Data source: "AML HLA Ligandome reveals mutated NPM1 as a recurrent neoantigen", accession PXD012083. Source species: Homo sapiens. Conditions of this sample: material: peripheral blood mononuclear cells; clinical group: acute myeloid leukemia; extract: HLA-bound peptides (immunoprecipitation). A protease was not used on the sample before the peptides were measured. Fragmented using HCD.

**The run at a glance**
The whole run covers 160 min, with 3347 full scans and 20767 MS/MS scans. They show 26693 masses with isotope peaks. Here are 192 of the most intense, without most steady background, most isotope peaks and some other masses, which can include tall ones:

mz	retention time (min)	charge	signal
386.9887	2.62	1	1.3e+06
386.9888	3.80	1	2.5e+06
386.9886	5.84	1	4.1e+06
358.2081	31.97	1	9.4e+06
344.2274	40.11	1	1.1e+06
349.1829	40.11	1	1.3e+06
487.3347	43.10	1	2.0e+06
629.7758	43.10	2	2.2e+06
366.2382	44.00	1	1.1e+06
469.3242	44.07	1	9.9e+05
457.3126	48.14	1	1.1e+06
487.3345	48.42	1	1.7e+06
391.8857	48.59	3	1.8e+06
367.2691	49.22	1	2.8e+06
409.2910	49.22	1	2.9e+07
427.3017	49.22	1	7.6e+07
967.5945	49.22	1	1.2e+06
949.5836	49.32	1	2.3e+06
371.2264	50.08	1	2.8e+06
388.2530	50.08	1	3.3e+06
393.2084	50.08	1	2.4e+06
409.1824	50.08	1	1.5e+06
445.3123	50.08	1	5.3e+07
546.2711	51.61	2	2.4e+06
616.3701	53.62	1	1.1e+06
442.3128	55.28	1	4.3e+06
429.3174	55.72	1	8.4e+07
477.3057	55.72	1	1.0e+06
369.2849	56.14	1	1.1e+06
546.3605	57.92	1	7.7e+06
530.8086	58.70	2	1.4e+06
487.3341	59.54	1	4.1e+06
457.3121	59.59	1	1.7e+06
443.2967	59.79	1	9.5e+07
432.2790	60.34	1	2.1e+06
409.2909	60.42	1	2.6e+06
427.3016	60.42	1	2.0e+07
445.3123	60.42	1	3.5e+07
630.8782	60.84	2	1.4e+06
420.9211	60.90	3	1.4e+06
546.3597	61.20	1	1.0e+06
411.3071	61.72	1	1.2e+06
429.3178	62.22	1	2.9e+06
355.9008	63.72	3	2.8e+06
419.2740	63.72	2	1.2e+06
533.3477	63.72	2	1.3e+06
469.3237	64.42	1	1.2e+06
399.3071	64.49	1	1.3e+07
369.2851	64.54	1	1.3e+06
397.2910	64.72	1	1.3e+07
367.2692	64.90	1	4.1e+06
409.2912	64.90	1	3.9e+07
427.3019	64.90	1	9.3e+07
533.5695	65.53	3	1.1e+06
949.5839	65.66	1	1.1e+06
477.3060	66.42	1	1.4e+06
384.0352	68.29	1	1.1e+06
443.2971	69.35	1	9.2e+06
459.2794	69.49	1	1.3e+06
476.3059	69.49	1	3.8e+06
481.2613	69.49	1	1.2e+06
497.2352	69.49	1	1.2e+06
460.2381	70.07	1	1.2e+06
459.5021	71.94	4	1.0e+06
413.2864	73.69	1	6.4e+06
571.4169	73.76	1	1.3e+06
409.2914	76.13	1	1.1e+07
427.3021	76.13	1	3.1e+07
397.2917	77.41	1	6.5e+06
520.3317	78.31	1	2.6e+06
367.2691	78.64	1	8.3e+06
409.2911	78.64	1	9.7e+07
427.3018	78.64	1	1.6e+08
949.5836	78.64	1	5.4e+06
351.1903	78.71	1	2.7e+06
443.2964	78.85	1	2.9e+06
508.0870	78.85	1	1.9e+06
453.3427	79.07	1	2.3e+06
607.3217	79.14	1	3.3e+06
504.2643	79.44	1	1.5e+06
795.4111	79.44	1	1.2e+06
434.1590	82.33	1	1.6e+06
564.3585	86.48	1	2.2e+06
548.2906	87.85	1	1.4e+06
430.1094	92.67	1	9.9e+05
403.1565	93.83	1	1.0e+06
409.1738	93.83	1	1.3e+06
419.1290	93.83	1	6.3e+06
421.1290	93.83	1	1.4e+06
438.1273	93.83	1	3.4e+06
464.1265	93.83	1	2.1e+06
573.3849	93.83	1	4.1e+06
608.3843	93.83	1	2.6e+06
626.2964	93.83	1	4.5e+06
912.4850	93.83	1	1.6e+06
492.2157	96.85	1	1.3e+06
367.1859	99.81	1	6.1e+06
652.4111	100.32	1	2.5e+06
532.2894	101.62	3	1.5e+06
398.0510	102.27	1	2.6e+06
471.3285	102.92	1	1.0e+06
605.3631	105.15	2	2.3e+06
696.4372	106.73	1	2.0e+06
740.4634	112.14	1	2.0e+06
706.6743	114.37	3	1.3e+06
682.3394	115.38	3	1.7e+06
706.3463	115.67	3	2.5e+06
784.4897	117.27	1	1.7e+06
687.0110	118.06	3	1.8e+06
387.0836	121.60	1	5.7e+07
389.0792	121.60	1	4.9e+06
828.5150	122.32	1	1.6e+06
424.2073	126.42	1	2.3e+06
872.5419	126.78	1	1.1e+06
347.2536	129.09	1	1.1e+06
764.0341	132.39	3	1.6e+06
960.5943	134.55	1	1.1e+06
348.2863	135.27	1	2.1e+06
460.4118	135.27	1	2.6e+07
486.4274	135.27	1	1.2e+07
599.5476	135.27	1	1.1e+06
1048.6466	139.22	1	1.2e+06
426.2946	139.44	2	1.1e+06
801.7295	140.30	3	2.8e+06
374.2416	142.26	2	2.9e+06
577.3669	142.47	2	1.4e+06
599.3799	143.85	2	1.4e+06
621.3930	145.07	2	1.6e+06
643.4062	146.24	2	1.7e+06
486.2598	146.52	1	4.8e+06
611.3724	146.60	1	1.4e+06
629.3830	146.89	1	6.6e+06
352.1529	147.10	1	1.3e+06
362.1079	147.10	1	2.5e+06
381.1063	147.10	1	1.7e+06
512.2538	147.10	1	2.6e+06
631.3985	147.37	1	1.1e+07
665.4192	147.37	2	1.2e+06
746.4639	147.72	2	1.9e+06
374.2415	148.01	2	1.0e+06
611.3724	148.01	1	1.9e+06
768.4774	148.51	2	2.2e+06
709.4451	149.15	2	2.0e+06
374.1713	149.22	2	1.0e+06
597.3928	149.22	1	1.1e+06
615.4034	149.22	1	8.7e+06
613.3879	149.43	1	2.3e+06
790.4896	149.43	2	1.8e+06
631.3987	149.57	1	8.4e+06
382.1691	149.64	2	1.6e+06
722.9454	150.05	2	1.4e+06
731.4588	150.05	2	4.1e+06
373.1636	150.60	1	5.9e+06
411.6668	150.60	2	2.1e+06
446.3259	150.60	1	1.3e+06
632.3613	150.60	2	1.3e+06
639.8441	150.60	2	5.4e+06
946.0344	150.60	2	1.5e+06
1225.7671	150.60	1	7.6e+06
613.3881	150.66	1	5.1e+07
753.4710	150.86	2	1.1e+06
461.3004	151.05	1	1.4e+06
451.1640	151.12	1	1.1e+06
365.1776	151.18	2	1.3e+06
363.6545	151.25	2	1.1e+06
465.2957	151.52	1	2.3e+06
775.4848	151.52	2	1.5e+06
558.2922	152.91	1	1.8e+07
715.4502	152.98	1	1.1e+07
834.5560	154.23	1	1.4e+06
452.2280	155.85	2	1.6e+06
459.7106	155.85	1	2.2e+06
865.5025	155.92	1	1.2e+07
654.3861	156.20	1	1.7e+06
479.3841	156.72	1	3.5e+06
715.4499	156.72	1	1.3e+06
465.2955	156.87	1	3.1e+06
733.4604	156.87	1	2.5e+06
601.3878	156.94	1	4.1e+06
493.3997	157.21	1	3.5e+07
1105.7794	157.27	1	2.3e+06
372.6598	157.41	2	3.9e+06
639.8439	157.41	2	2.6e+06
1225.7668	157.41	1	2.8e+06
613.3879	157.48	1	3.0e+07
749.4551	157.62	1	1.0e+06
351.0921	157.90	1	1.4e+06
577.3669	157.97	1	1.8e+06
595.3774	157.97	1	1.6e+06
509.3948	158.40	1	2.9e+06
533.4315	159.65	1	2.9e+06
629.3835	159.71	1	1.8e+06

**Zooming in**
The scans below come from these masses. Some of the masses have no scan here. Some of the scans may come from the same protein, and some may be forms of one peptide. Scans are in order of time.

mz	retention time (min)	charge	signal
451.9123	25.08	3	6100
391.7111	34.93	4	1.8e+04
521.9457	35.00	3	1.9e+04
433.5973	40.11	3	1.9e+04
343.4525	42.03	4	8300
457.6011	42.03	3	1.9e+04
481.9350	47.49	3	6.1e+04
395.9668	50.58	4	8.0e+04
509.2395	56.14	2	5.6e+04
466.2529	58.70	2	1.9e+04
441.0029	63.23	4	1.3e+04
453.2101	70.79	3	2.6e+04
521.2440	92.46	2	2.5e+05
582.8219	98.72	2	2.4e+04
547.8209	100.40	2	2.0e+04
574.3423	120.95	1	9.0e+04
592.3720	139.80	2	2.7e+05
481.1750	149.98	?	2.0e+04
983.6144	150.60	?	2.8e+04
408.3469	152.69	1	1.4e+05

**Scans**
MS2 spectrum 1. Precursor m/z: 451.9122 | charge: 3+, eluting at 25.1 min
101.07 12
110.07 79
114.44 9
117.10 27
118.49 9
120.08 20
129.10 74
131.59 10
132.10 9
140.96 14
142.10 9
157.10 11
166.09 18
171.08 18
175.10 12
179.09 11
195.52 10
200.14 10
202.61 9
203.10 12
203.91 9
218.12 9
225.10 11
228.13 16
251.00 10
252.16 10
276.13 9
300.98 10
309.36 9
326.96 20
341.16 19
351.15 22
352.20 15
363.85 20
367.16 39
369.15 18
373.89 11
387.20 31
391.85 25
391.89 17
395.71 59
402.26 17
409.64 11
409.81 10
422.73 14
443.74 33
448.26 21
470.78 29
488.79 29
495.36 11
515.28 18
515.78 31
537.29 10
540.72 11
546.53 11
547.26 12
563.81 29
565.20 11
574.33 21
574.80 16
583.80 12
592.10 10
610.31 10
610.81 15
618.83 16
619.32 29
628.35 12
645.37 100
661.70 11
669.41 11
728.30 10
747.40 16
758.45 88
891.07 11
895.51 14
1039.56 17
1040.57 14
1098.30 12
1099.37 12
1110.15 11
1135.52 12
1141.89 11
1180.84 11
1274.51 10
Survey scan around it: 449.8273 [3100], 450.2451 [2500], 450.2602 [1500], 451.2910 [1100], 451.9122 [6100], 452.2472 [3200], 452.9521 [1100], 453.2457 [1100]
Peaks accounted for:
574.33 → y5
645.37 → y6
758.45 → y7
895.51 → y8
448.26 → y8^2
1039.56 → y10
563.81 → y11^2
228.13 → b2
628.35 → y6-NH3
618.83 → y12-H2O^2
619.32 → y12-NH3^2
200.14 → a2
101.07 → Q immonium
110.07 → H immonium
Putative peptide: VQSGSHLAAREKA
Chance of being right: 0.99

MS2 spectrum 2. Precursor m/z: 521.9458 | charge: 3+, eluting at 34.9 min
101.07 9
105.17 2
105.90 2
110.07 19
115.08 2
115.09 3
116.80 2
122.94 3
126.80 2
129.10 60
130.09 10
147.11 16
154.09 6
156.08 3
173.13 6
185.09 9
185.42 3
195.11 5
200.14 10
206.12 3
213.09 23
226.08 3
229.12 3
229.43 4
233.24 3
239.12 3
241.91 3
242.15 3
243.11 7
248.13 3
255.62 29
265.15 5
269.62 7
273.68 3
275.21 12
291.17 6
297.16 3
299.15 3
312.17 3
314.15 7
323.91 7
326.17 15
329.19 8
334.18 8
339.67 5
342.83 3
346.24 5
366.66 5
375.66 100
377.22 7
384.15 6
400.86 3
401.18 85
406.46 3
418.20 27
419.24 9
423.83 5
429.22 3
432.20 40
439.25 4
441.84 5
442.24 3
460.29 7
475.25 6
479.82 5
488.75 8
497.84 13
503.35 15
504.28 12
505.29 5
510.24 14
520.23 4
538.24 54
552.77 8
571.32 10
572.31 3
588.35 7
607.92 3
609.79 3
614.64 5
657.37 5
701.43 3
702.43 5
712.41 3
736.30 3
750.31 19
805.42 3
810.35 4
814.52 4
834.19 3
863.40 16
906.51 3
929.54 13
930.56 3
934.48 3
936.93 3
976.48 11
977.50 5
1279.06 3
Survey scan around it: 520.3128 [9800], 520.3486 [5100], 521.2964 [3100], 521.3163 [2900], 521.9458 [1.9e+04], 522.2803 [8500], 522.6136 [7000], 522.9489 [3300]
Peaks accounted for:
147.11 → y1
275.21 → y2
346.24 → y3
460.29 → y4
588.35 → y5
701.43 → y6
814.52 → y7
929.54 → y8
401.18 → b3
538.24 → b4
269.62 → b4^2
750.31 → b6
375.66 → b6^2
863.40 → b7
432.20 → b7^2
976.48 → b8
488.75 → b8^2
552.77 → b9^2
609.79 → b10^2
129.10 → y1-H2O
130.09 → y1-NH3
571.32 → y5-NH3
505.29 → y9-NH3^2
384.15 → b3-NH3
366.66 → b6-H2O^2
510.24 → a4
185.09 → int PD-CO
200.14 → int AK
213.09 → int PD
229.12 → int DL
242.15 → int IQ
243.11 → int QN
314.15 → int QNA
326.17 → int PDL
439.25 → int PDLI
101.07 → Q immonium
110.07 → H immonium
Putative peptide: REDHPDLIQNAKK
Chance of being right: 0.99

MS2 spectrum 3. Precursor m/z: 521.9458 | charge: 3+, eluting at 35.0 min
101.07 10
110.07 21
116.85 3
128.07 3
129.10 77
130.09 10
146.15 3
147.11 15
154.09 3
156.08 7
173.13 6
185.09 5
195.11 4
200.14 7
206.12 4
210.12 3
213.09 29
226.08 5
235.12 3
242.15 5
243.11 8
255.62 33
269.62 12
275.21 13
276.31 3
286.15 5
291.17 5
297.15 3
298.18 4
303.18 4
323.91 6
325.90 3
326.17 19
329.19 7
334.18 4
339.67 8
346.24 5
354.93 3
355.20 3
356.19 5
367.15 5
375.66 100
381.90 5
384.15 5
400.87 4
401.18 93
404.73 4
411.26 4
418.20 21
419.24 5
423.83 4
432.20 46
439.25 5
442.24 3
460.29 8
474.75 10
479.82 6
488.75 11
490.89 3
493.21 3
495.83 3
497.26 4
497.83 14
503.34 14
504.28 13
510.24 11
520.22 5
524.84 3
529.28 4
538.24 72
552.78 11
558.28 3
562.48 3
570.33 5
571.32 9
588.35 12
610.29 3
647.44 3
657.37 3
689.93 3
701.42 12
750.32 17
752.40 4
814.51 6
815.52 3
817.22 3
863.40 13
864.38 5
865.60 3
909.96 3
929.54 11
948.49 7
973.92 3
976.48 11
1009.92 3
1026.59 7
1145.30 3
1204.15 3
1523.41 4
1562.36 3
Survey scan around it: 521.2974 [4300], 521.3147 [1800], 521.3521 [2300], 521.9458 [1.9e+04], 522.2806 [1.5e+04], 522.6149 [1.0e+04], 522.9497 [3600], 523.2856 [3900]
Same precursor as scan 2 and at about the same time. Recurring here: scan 2's b9^2, y1, y2, y3, y4, y5, y7 and y8.
Peaks accounted for:
147.11 → y1
275.21 → y2
346.24 → y3
460.29 → y4
588.35 → y5
814.51 → y7
929.54 → y8
1026.59 → y9
286.15 → b2
401.18 → b3
538.24 → b4
269.62 → b4^2
750.32 → b6
375.66 → b6^2
863.40 → b7
432.20 → b7^2
976.48 → b8
488.75 → b8^2
552.78 → b9^2
129.10 → y1-H2O
130.09 → y1-NH3
571.32 → y5-NH3
384.15 → b3-NH3
520.22 → b4-H2O
367.15 → b6-NH3^2
510.24 → a4
948.49 → a8
185.09 → int PD-CO
200.14 → int AK
213.09 → int PD
242.15 → int IQ
243.11 → int QN
326.17 → int PDL
356.19 → int IQN
439.25 → int PDLI
442.24 → int QNAK
101.07 → Q immonium
110.07 → H immonium
Putative peptide: REDHPDLIQNAKK
Chance of being right: 0.99

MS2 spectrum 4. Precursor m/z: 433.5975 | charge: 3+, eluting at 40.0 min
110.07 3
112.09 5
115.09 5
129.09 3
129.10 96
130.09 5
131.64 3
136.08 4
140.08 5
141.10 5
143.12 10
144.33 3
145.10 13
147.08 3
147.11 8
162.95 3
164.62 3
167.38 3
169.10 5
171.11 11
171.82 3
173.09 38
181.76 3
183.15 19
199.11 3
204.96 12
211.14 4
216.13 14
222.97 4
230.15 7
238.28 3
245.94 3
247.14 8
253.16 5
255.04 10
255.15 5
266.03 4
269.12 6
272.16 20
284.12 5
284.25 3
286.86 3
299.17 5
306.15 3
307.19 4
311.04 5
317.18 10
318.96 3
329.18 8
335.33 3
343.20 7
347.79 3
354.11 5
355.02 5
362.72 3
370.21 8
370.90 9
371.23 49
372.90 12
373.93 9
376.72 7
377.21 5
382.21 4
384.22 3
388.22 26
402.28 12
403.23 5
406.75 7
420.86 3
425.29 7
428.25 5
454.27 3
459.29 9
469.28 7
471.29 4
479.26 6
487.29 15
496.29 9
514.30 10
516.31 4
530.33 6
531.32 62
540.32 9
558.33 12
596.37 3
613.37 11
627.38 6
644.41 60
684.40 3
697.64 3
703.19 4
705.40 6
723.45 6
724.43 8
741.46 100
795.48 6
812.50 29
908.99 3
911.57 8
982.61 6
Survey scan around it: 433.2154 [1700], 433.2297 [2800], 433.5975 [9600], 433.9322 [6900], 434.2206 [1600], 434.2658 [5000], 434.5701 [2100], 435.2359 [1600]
Peaks accounted for:
147.11 → y1
402.28 → y3
531.32 → y4
644.41 → y5
741.46 → y6
371.23 → y6^2
812.50 → y7
406.75 → y7^2
911.57 → y8
216.13 → b2
317.18 → b3
388.22 → b4
487.29 → b5
558.33 → b6
129.10 → y1-H2O
130.09 → y1-NH3
514.30 → y4-NH3
627.38 → y5-NH3
723.45 → y6-H2O
724.43 → y6-NH3
362.72 → y6-NH3^2
795.48 → y7-NH3
199.11 → b2-NH3
299.17 → b3-H2O
370.21 → b4-H2O
469.28 → b5-H2O
540.32 → b6-H2O
459.29 → a5
530.33 → a6
141.10 → int AP-CO
143.12 → int AV-CO
145.10 → int TA-CO
169.10 → int AP
171.11 → int AV
173.09 → int TA
183.15 → int PI-CO
211.14 → int PI
230.15 → int KT
272.16 → int TAV
343.20 → int TAVA
496.29 → int PIER
112.09 → R-NH3 immonium
Putative peptide: SKTAVAPIERVK
Chance of being right: 0.99

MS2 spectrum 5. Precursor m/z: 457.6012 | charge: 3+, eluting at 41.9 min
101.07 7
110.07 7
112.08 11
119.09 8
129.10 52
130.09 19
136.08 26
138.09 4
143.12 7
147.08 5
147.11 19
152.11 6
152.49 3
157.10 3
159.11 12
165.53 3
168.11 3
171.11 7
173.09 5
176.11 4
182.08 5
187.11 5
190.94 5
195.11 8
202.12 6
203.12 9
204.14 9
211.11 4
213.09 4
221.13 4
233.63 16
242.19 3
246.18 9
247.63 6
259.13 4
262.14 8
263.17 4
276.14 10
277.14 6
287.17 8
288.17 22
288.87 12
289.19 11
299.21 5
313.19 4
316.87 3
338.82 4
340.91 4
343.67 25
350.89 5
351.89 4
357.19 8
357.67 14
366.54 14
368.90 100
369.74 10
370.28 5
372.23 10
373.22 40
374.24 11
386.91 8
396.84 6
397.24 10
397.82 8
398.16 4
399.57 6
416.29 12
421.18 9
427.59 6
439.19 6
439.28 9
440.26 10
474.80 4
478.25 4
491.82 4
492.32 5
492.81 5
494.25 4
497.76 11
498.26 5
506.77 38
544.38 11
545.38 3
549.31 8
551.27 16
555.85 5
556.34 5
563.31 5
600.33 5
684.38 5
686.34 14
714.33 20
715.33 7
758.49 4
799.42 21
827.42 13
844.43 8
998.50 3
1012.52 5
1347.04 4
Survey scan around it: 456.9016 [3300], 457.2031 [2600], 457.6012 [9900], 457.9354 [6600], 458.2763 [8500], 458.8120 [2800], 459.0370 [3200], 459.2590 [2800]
Peaks accounted for:
147.11 → y1
246.18 → y2
416.29 → y4
544.38 → y5
439.28 → y8^2
357.19 → b3
494.25 → b4
247.63 → b4^2
551.27 → b5
276.14 → b5^2
714.33 → b6
357.67 → b6^2
827.42 → b7
478.25 → b8^2
1012.52 → b9
506.77 → b9^2
563.31 → b10^2
129.10 → y1-H2O
130.09 → y1-NH3
497.76 → b9-H2O^2
498.26 → b9-NH3^2
173.09 → a2
686.34 → a6
799.42 → a7
299.21 → int IKG
110.07 → H immonium
136.08 → Y immonium
Putative peptide: AERHGYIKGIVK
Chance of being right: 0.99

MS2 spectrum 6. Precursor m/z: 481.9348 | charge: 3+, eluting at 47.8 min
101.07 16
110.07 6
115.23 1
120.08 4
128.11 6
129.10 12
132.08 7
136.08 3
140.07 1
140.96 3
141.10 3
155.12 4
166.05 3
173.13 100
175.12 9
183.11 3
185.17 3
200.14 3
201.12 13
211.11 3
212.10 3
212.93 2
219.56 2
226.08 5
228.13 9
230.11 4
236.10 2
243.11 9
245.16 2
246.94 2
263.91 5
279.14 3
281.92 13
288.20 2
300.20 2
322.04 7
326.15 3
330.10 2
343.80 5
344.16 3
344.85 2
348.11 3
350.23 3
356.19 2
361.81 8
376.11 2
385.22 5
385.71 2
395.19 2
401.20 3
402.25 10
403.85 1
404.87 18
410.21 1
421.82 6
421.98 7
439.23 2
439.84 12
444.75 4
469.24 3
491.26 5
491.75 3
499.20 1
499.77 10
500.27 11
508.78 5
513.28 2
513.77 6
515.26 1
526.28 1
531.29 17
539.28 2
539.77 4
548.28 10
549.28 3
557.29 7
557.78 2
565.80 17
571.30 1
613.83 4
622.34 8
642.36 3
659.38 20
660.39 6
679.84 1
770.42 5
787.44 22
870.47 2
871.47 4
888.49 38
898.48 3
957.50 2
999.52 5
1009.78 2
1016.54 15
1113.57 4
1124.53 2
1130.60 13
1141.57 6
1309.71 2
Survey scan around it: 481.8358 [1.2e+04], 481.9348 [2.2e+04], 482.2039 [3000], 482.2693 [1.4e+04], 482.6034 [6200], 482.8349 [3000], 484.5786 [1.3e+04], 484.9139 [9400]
Peaks accounted for:
175.12 → y1
288.20 → y2
402.25 → y3
531.29 → y4
659.38 → y5
787.44 → y6
888.49 → y7
444.75 → y7^2
1016.54 → y8
508.78 → y8^2
1130.60 → y9
565.80 → y9^2
622.34 → y10^2
201.12 → b2
385.22 → y3-NH3
513.28 → y4-H2O
642.36 → y5-NH3
770.42 → y6-NH3
385.71 → y6-NH3^2
870.47 → y7-H2O
871.47 → y7-NH3
999.52 → y8-NH3
499.77 → y8-H2O^2
500.27 → y8-NH3^2
1113.57 → y9-NH3
557.29 → y9-NH3^2
613.83 → y10-NH3^2
183.11 → b2-H2O
539.28 → b5-NH3
173.13 → a2
200.14 → int IN-CO
212.10 → int QT-H2O
228.13 → int IN
230.11 → int QT
243.11 → int NQ
326.15 → int NQT-H2O
344.16 → int NQT
356.19 → int INQ
101.07 → Q immonium
Putative peptide: TVINQTQKENLR
Chance of being right: 0.99

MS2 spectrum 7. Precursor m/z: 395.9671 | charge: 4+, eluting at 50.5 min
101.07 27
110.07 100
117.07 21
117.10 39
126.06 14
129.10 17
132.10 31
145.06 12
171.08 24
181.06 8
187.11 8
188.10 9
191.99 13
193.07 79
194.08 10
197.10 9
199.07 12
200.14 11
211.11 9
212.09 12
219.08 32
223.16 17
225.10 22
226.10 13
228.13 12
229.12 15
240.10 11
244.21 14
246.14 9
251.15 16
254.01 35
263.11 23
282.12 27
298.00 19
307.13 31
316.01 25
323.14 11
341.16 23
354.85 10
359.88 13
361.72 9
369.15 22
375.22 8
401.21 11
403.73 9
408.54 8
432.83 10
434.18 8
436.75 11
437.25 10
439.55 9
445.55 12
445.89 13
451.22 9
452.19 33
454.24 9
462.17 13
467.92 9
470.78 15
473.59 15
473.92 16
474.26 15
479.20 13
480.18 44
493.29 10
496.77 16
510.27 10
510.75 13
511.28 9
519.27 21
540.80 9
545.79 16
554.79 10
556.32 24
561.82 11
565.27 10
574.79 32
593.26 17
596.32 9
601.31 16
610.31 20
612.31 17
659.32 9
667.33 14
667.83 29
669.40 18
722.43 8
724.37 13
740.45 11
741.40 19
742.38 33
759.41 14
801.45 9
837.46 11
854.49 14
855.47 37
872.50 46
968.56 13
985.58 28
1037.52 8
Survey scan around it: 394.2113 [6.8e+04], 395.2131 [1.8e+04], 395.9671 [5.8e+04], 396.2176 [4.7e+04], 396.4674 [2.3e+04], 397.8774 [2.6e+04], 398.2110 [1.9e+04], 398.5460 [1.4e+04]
Against scan 1, this peptide measures about 227.12 Da heavier. Shared peaks include scan 1's b2. Moved by the same mass, divided by the ion's charge: that scan's y5 to 801.45 (y7 here), y6 to 872.50 (y8 here), y7 to 985.58 (y9 here), y8^2 to 561.82 (y10^2 here).
Peaks accounted for:
132.10 → y1
246.14 → y2
801.45 → y7
872.50 → y8
436.75 → y8^2
985.58 → y9
493.29 → y9^2
561.82 → y10^2
741.40 → y14^2
228.13 → b2
229.12 → y2-NH3
854.49 → y8-H2O
855.47 → y8-NH3
968.56 → y9-NH3
211.11 → b2-NH3
200.14 → a2
282.12 → int GSH
369.15 → int SGSH
101.07 → Q immonium
110.07 → H immonium
Putative peptide: VQSGSHLAAREKANL
Chance of being right: 0.99

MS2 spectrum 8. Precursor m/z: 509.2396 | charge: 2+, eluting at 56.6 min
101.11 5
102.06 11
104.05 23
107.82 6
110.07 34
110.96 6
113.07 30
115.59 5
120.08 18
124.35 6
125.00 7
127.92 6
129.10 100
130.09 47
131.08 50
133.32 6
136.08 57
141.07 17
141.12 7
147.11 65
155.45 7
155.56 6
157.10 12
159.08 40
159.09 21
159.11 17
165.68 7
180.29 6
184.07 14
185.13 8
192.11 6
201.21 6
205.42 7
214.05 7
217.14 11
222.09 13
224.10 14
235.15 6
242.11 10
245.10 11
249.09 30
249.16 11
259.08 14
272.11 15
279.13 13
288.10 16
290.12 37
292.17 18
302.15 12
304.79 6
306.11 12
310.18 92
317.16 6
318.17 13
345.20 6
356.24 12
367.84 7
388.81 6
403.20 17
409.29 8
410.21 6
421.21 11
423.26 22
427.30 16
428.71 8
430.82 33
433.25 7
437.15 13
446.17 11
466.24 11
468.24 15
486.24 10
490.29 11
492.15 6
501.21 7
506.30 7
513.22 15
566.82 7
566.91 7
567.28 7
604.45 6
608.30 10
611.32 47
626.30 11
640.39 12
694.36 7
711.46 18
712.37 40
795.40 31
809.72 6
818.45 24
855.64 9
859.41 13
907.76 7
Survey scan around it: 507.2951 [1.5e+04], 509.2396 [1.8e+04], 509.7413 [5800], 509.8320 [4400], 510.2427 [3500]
Peaks accounted for:
147.11 → y1
310.18 → y2
423.26 → y3
611.32 → y5
712.37 → y6
859.41 → y7
159.08 → b2
306.11 → b3
129.10 → y1-H2O
130.09 → y1-NH3
694.36 → y6-H2O
795.40 → y7-CH4SO
421.21 → y7-H2O^2
141.07 → b2-H2O
242.11 → b3-CH4SO
288.10 → b3-H2O
446.17 → b5-H2O
131.08 → a2
272.11 → int TGM-H2O
290.12 → int TGM
302.15 → int GML
403.20 → int TGML
437.15 → int M(+15.99)TGM
101.11 → K immonium
104.05 → M immonium
136.08 → Y immonium
Putative peptide: GTM(+15.99)TGMLYK
Chance of being right: 0.99

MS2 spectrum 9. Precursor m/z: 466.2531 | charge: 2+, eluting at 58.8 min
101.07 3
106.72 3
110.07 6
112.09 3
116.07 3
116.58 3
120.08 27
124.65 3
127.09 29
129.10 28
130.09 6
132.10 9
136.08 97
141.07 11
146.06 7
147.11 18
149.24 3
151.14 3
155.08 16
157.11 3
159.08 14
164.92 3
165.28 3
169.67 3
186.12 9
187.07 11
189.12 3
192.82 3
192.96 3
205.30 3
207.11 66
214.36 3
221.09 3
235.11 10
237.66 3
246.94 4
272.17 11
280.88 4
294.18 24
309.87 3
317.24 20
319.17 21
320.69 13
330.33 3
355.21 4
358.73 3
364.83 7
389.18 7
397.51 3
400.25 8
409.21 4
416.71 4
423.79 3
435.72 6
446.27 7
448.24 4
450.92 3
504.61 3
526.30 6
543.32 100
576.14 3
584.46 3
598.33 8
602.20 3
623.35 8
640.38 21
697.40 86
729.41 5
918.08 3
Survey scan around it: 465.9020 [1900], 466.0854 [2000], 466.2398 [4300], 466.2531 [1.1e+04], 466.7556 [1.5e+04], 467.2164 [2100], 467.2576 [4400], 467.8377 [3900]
Peaks accounted for:
189.12 → y2
446.27 → y4
543.32 → y5
272.17 → y5^2
640.38 → y6
320.69 → y6^2
697.40 → y7
235.11 → b2
389.18 → b4
526.30 → y5-NH3
623.35 → y6-NH3
207.11 → a2
127.09 → int GP-CO
155.08 → int GP
221.09 → int YG
112.09 → R-NH3 immonium
136.08 → Y immonium
Putative peptide: AYGPPTRAV
Chance of being right: 0.99

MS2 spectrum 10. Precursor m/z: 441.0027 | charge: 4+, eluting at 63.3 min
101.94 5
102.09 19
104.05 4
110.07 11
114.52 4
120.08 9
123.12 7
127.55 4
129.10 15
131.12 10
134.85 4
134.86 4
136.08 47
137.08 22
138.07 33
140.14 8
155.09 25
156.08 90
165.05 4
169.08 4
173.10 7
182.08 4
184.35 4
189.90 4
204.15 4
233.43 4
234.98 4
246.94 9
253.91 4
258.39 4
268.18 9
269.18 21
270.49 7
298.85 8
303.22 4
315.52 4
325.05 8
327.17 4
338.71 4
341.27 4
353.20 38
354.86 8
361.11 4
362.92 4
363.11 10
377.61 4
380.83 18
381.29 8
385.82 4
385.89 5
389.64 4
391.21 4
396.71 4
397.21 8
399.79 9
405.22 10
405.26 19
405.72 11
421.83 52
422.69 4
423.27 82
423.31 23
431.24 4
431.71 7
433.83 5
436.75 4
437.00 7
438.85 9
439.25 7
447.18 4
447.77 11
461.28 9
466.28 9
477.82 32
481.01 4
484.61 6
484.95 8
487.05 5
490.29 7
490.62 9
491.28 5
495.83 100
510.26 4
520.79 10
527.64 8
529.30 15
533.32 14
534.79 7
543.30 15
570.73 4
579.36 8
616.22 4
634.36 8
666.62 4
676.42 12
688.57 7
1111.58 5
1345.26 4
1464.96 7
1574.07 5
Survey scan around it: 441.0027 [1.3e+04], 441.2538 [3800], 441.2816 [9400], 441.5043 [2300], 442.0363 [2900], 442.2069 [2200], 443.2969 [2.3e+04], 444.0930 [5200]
Peaks accounted for:
182.08 → y1
466.28 → y3
579.36 → y4
676.42 → y5
338.71 → y5^2
327.17 → b5^2
405.22 → b6^2
270.49 → b6^3
543.30 → b8^2
484.61 → b11^3
396.71 → b6-NH3^2
534.79 → b8-NH3^2
436.75 → precursor-NH3^4
136.08 → Y immonium
437.00 → precursor-NH3^4 13C
484.95 → b11^3 13C
Putative peptide: (-17.03)-QQRKERLYPLRKY
Chance of being right: 0.90

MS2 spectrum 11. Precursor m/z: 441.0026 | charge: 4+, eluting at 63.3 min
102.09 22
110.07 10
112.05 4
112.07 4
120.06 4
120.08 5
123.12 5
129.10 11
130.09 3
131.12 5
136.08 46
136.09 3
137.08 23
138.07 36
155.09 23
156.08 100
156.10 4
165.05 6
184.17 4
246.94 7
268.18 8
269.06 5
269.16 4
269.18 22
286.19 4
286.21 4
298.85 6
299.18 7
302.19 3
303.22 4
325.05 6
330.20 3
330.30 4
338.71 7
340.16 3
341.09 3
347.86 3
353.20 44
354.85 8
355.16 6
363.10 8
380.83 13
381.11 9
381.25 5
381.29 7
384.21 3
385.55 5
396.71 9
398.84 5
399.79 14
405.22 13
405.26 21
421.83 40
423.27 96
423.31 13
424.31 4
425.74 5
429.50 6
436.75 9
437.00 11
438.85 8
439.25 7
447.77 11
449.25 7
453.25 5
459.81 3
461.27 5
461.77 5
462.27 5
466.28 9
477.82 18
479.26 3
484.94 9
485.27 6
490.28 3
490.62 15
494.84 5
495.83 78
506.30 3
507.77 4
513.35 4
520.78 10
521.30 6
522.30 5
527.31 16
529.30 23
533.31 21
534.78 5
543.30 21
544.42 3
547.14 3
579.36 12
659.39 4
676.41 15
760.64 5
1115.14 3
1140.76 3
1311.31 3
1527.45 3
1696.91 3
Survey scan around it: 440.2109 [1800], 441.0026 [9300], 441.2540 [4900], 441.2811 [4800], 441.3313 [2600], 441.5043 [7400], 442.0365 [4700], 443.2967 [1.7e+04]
Same precursor as scan 10 and at about the same time. Shared peaks include that scan's b6^2, b8^2, y3, y4, y5 and y5^2.
Peaks accounted for:
466.28 → y3
579.36 → y4
676.41 → y5
338.71 → y5^2
405.22 → b6^2
461.77 → b7^2
543.30 → b8^2
527.31 → b12^3
449.25 → y3-NH3
659.39 → y5-NH3
330.20 → y5-NH3^2
396.71 → b6-NH3^2
453.25 → b7-NH3^2
534.78 → b8-NH3^2
436.75 → precursor-NH3^4
136.08 → Y immonium
437.00 → precursor-NH3^4 13C
462.27 → b7^2 13C
Putative peptide: (-17.03)-QQRKERLYPLRKY
Chance of being right: 0.99

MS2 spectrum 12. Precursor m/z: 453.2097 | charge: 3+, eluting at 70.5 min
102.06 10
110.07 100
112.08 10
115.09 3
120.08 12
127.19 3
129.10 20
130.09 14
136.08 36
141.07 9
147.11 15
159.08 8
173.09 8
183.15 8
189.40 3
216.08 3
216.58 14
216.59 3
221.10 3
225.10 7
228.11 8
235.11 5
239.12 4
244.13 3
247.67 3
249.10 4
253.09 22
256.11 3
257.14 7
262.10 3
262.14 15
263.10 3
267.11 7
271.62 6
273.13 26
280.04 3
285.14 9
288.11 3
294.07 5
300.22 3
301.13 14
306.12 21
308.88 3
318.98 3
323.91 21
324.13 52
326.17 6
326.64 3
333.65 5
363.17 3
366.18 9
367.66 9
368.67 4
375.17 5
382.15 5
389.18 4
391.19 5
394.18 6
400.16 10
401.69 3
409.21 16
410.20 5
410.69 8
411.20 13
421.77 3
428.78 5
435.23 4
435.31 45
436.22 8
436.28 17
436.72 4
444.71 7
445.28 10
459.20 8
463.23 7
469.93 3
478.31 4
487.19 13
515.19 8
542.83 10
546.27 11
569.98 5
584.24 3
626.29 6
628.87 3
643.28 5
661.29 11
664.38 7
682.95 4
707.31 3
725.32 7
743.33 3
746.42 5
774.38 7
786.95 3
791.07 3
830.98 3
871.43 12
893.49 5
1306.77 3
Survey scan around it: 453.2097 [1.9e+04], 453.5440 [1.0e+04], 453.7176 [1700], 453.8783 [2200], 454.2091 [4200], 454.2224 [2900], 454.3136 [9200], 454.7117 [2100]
Peaks accounted for:
147.11 → y1
262.14 → y2
409.21 → y3
546.27 → y4
661.29 → y5
774.38 → y6
871.43 → y7
436.22 → y7^2
391.19 → y9^3
324.13 → b3
487.19 → b4
129.10 → y1-H2O
130.09 → y1-NH3
643.28 → y5-H2O
306.12 → b3-H2O
159.08 → a2
459.20 → a4
326.17 → int PLD
400.16 → int DHF
463.23 → int PLDH
515.19 → int DHFD
725.32 → int PLDHFD
102.06 → E immonium
110.07 → H immonium
120.08 → F immonium
136.08 → Y immonium
Putative peptide: GEHYPLDHFDK
Chance of being right: 0.99

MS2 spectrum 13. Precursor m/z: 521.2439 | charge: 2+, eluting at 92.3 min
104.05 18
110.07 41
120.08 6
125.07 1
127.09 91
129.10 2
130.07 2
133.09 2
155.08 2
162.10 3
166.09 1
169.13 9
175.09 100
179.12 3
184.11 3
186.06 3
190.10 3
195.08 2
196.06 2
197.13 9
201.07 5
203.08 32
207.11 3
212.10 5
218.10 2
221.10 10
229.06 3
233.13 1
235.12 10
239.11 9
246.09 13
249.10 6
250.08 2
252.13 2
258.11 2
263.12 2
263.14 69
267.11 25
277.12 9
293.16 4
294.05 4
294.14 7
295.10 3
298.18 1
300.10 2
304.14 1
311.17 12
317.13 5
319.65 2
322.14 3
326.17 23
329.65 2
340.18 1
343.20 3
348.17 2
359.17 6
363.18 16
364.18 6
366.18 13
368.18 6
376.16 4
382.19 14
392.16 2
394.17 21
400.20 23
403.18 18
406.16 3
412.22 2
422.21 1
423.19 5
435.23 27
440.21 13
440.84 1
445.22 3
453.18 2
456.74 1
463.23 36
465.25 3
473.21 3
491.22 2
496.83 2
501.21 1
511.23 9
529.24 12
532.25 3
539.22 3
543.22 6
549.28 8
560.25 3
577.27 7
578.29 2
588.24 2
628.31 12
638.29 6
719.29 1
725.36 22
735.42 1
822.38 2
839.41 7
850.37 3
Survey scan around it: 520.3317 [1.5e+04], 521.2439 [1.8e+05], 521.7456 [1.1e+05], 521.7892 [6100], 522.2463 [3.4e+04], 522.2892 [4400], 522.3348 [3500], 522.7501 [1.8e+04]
Peaks accounted for:
166.09 → y1
263.14 → y2
400.20 → y3
529.24 → y4
628.31 → y5
725.36 → y6
363.18 → y6^2
839.41 → y7
203.08 → b2
317.13 → b3
382.19 → y3-H2O
511.23 → y4-H2O
822.38 → y7-NH3
300.10 → b3-NH3
175.09 → a2
169.13 → int PV-CO
184.11 → int NP-CO
197.13 → int PV
212.10 → int NP
218.10 → int MN-CO
235.12 → int HP
239.11 → int EH-CO
246.09 → int MN
249.10 → int EH-H2O
267.11 → int EH
311.17 → int NPV
326.17 → int PVE
348.17 → int VEH-H2O
366.18 → int VEH
440.21 → int NPVE
463.23 → int PVEH
104.05 → M immonium
110.07 → H immonium
120.08 → F immonium
Putative peptide: AMNPVEHPF
Chance of being right: 0.99

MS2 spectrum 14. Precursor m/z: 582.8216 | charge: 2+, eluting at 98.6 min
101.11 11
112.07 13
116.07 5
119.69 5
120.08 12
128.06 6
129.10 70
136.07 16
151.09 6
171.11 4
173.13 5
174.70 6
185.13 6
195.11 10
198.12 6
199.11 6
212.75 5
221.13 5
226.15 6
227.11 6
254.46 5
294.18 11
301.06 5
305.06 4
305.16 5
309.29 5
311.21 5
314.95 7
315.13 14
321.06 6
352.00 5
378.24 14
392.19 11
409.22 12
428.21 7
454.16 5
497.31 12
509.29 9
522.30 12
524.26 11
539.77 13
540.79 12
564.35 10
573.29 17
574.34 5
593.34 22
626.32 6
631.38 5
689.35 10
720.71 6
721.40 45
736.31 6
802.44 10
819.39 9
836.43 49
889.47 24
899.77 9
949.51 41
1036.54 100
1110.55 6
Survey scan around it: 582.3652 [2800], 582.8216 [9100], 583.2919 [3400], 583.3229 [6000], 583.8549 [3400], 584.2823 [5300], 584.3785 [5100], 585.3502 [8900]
Peaks accounted for:
409.22 → y3
522.30 → y4
593.34 → y5
721.40 → y6
836.43 → y7
949.51 → y8
1036.54 → y9
305.16 → y2-NH3
392.19 → y3-NH3
198.12 → b2-H2O
199.11 → b2-NH3
311.21 → b3-H2O
101.11 → a1
185.13 → int AI
315.13 → int DQA
120.08 → F immonium
Putative peptide: KSLDQAISRF
Chance of being right: 0.99

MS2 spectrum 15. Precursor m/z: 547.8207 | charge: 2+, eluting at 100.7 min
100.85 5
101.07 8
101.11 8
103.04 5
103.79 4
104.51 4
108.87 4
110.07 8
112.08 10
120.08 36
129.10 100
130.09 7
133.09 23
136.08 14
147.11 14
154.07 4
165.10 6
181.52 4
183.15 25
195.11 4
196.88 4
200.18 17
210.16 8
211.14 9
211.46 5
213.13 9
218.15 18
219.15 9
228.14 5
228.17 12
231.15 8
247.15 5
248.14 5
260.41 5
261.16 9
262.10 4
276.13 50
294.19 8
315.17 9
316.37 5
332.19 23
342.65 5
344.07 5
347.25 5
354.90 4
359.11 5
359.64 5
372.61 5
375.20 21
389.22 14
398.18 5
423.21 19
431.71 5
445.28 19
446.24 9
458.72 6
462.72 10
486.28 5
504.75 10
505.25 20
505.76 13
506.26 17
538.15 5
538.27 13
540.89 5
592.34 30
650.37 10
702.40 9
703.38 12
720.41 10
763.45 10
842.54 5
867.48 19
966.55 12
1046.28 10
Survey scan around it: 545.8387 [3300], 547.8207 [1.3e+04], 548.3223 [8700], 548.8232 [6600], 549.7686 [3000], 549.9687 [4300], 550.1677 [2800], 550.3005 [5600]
Peaks accounted for:
147.11 → y1
218.15 → y2
332.19 → y3
445.28 → y4
592.34 → y5
720.41 → y6
867.48 → y7
966.55 → y8
228.17 → b2
650.37 → b5
763.45 → b6
129.10 → y1-H2O
130.09 → y1-NH3
315.17 → y3-NH3
703.38 → y6-NH3
210.16 → b2-H2O
211.14 → b2-NH3
486.28 → b4-NH3
101.11 → a1
200.18 → a2
347.25 → a3
375.20 → int VFQ
389.22 → int QFL
423.21 → int FQF
101.07 → Q immonium
120.08 → F immonium
Putative peptide: KVFQFLNAK
Chance of being right: 0.99

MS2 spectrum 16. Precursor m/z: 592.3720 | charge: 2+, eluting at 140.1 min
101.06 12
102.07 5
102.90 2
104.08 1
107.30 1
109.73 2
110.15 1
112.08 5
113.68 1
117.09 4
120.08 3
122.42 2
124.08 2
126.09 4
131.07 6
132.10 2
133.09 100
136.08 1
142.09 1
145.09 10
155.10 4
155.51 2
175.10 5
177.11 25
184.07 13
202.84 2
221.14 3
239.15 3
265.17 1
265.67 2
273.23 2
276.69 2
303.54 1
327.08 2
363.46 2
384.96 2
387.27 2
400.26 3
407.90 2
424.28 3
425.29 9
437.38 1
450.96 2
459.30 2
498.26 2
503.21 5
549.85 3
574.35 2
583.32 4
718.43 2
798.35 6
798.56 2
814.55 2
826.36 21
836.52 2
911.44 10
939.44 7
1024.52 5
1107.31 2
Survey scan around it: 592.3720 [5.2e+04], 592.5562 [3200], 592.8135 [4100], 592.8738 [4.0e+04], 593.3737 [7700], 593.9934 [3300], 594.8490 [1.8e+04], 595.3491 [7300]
Peaks accounted for: no ion series assigned
Putative peptide: unidentified

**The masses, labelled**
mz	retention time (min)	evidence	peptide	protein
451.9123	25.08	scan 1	VQSGSHLAAREKA	CAT
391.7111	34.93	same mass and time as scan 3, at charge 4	REDHPDLIQNAKK	UBTF
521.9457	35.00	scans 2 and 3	REDHPDLIQNAKK	UBTF
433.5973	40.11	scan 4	SKTAVAPIERVK	SLC25A5 (or a close relative)
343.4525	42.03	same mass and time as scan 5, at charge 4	AERHGYIKGIVK	RPL8
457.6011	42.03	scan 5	AERHGYIKGIVK	RPL8
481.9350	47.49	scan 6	TVINQTQKENLR	RPL35
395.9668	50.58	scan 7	VQSGSHLAAREKANL	CAT
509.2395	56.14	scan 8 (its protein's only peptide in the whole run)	GTM(+15.99)TGMLYK	TIMM23B (or a close relative) (rests on one peptide)
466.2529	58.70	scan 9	AYGPPTRAV	WBP11
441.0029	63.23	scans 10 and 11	(-17.03)-QQRKERLYPLRKY	RPL35
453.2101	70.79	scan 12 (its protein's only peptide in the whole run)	GEHYPLDHFDK	BCKDHA (rests on one peptide)
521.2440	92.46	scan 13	AMNPVEHPF	RPL8
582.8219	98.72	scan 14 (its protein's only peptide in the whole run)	KSLDQAISRF	CYFIP2 (rests on one peptide)
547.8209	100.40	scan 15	KVFQFLNAK	RPL24
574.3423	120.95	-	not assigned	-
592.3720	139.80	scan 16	likely a PEG-type polymer or detergent, one of a series with steps of C2H4O	-
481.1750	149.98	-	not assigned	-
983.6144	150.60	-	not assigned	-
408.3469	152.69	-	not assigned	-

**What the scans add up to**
- Scans 1 and 7: 2 peptides of Catalase (CAT, P04040). These scans cover residues 513-527 of its 527 residues.
- Scans 5 and 13: 2 peptides of Large ribosomal subunit protein uL2 (RPL8, P62917). These scans cover residues 35-46 and 203-211 of its 257 residues.
- Scans 6, 10 and 11: 2 peptides of Large ribosomal subunit protein uL29 (RPL35, P42766). These scans cover residues 59-70 and 107-119 of its 123 residues.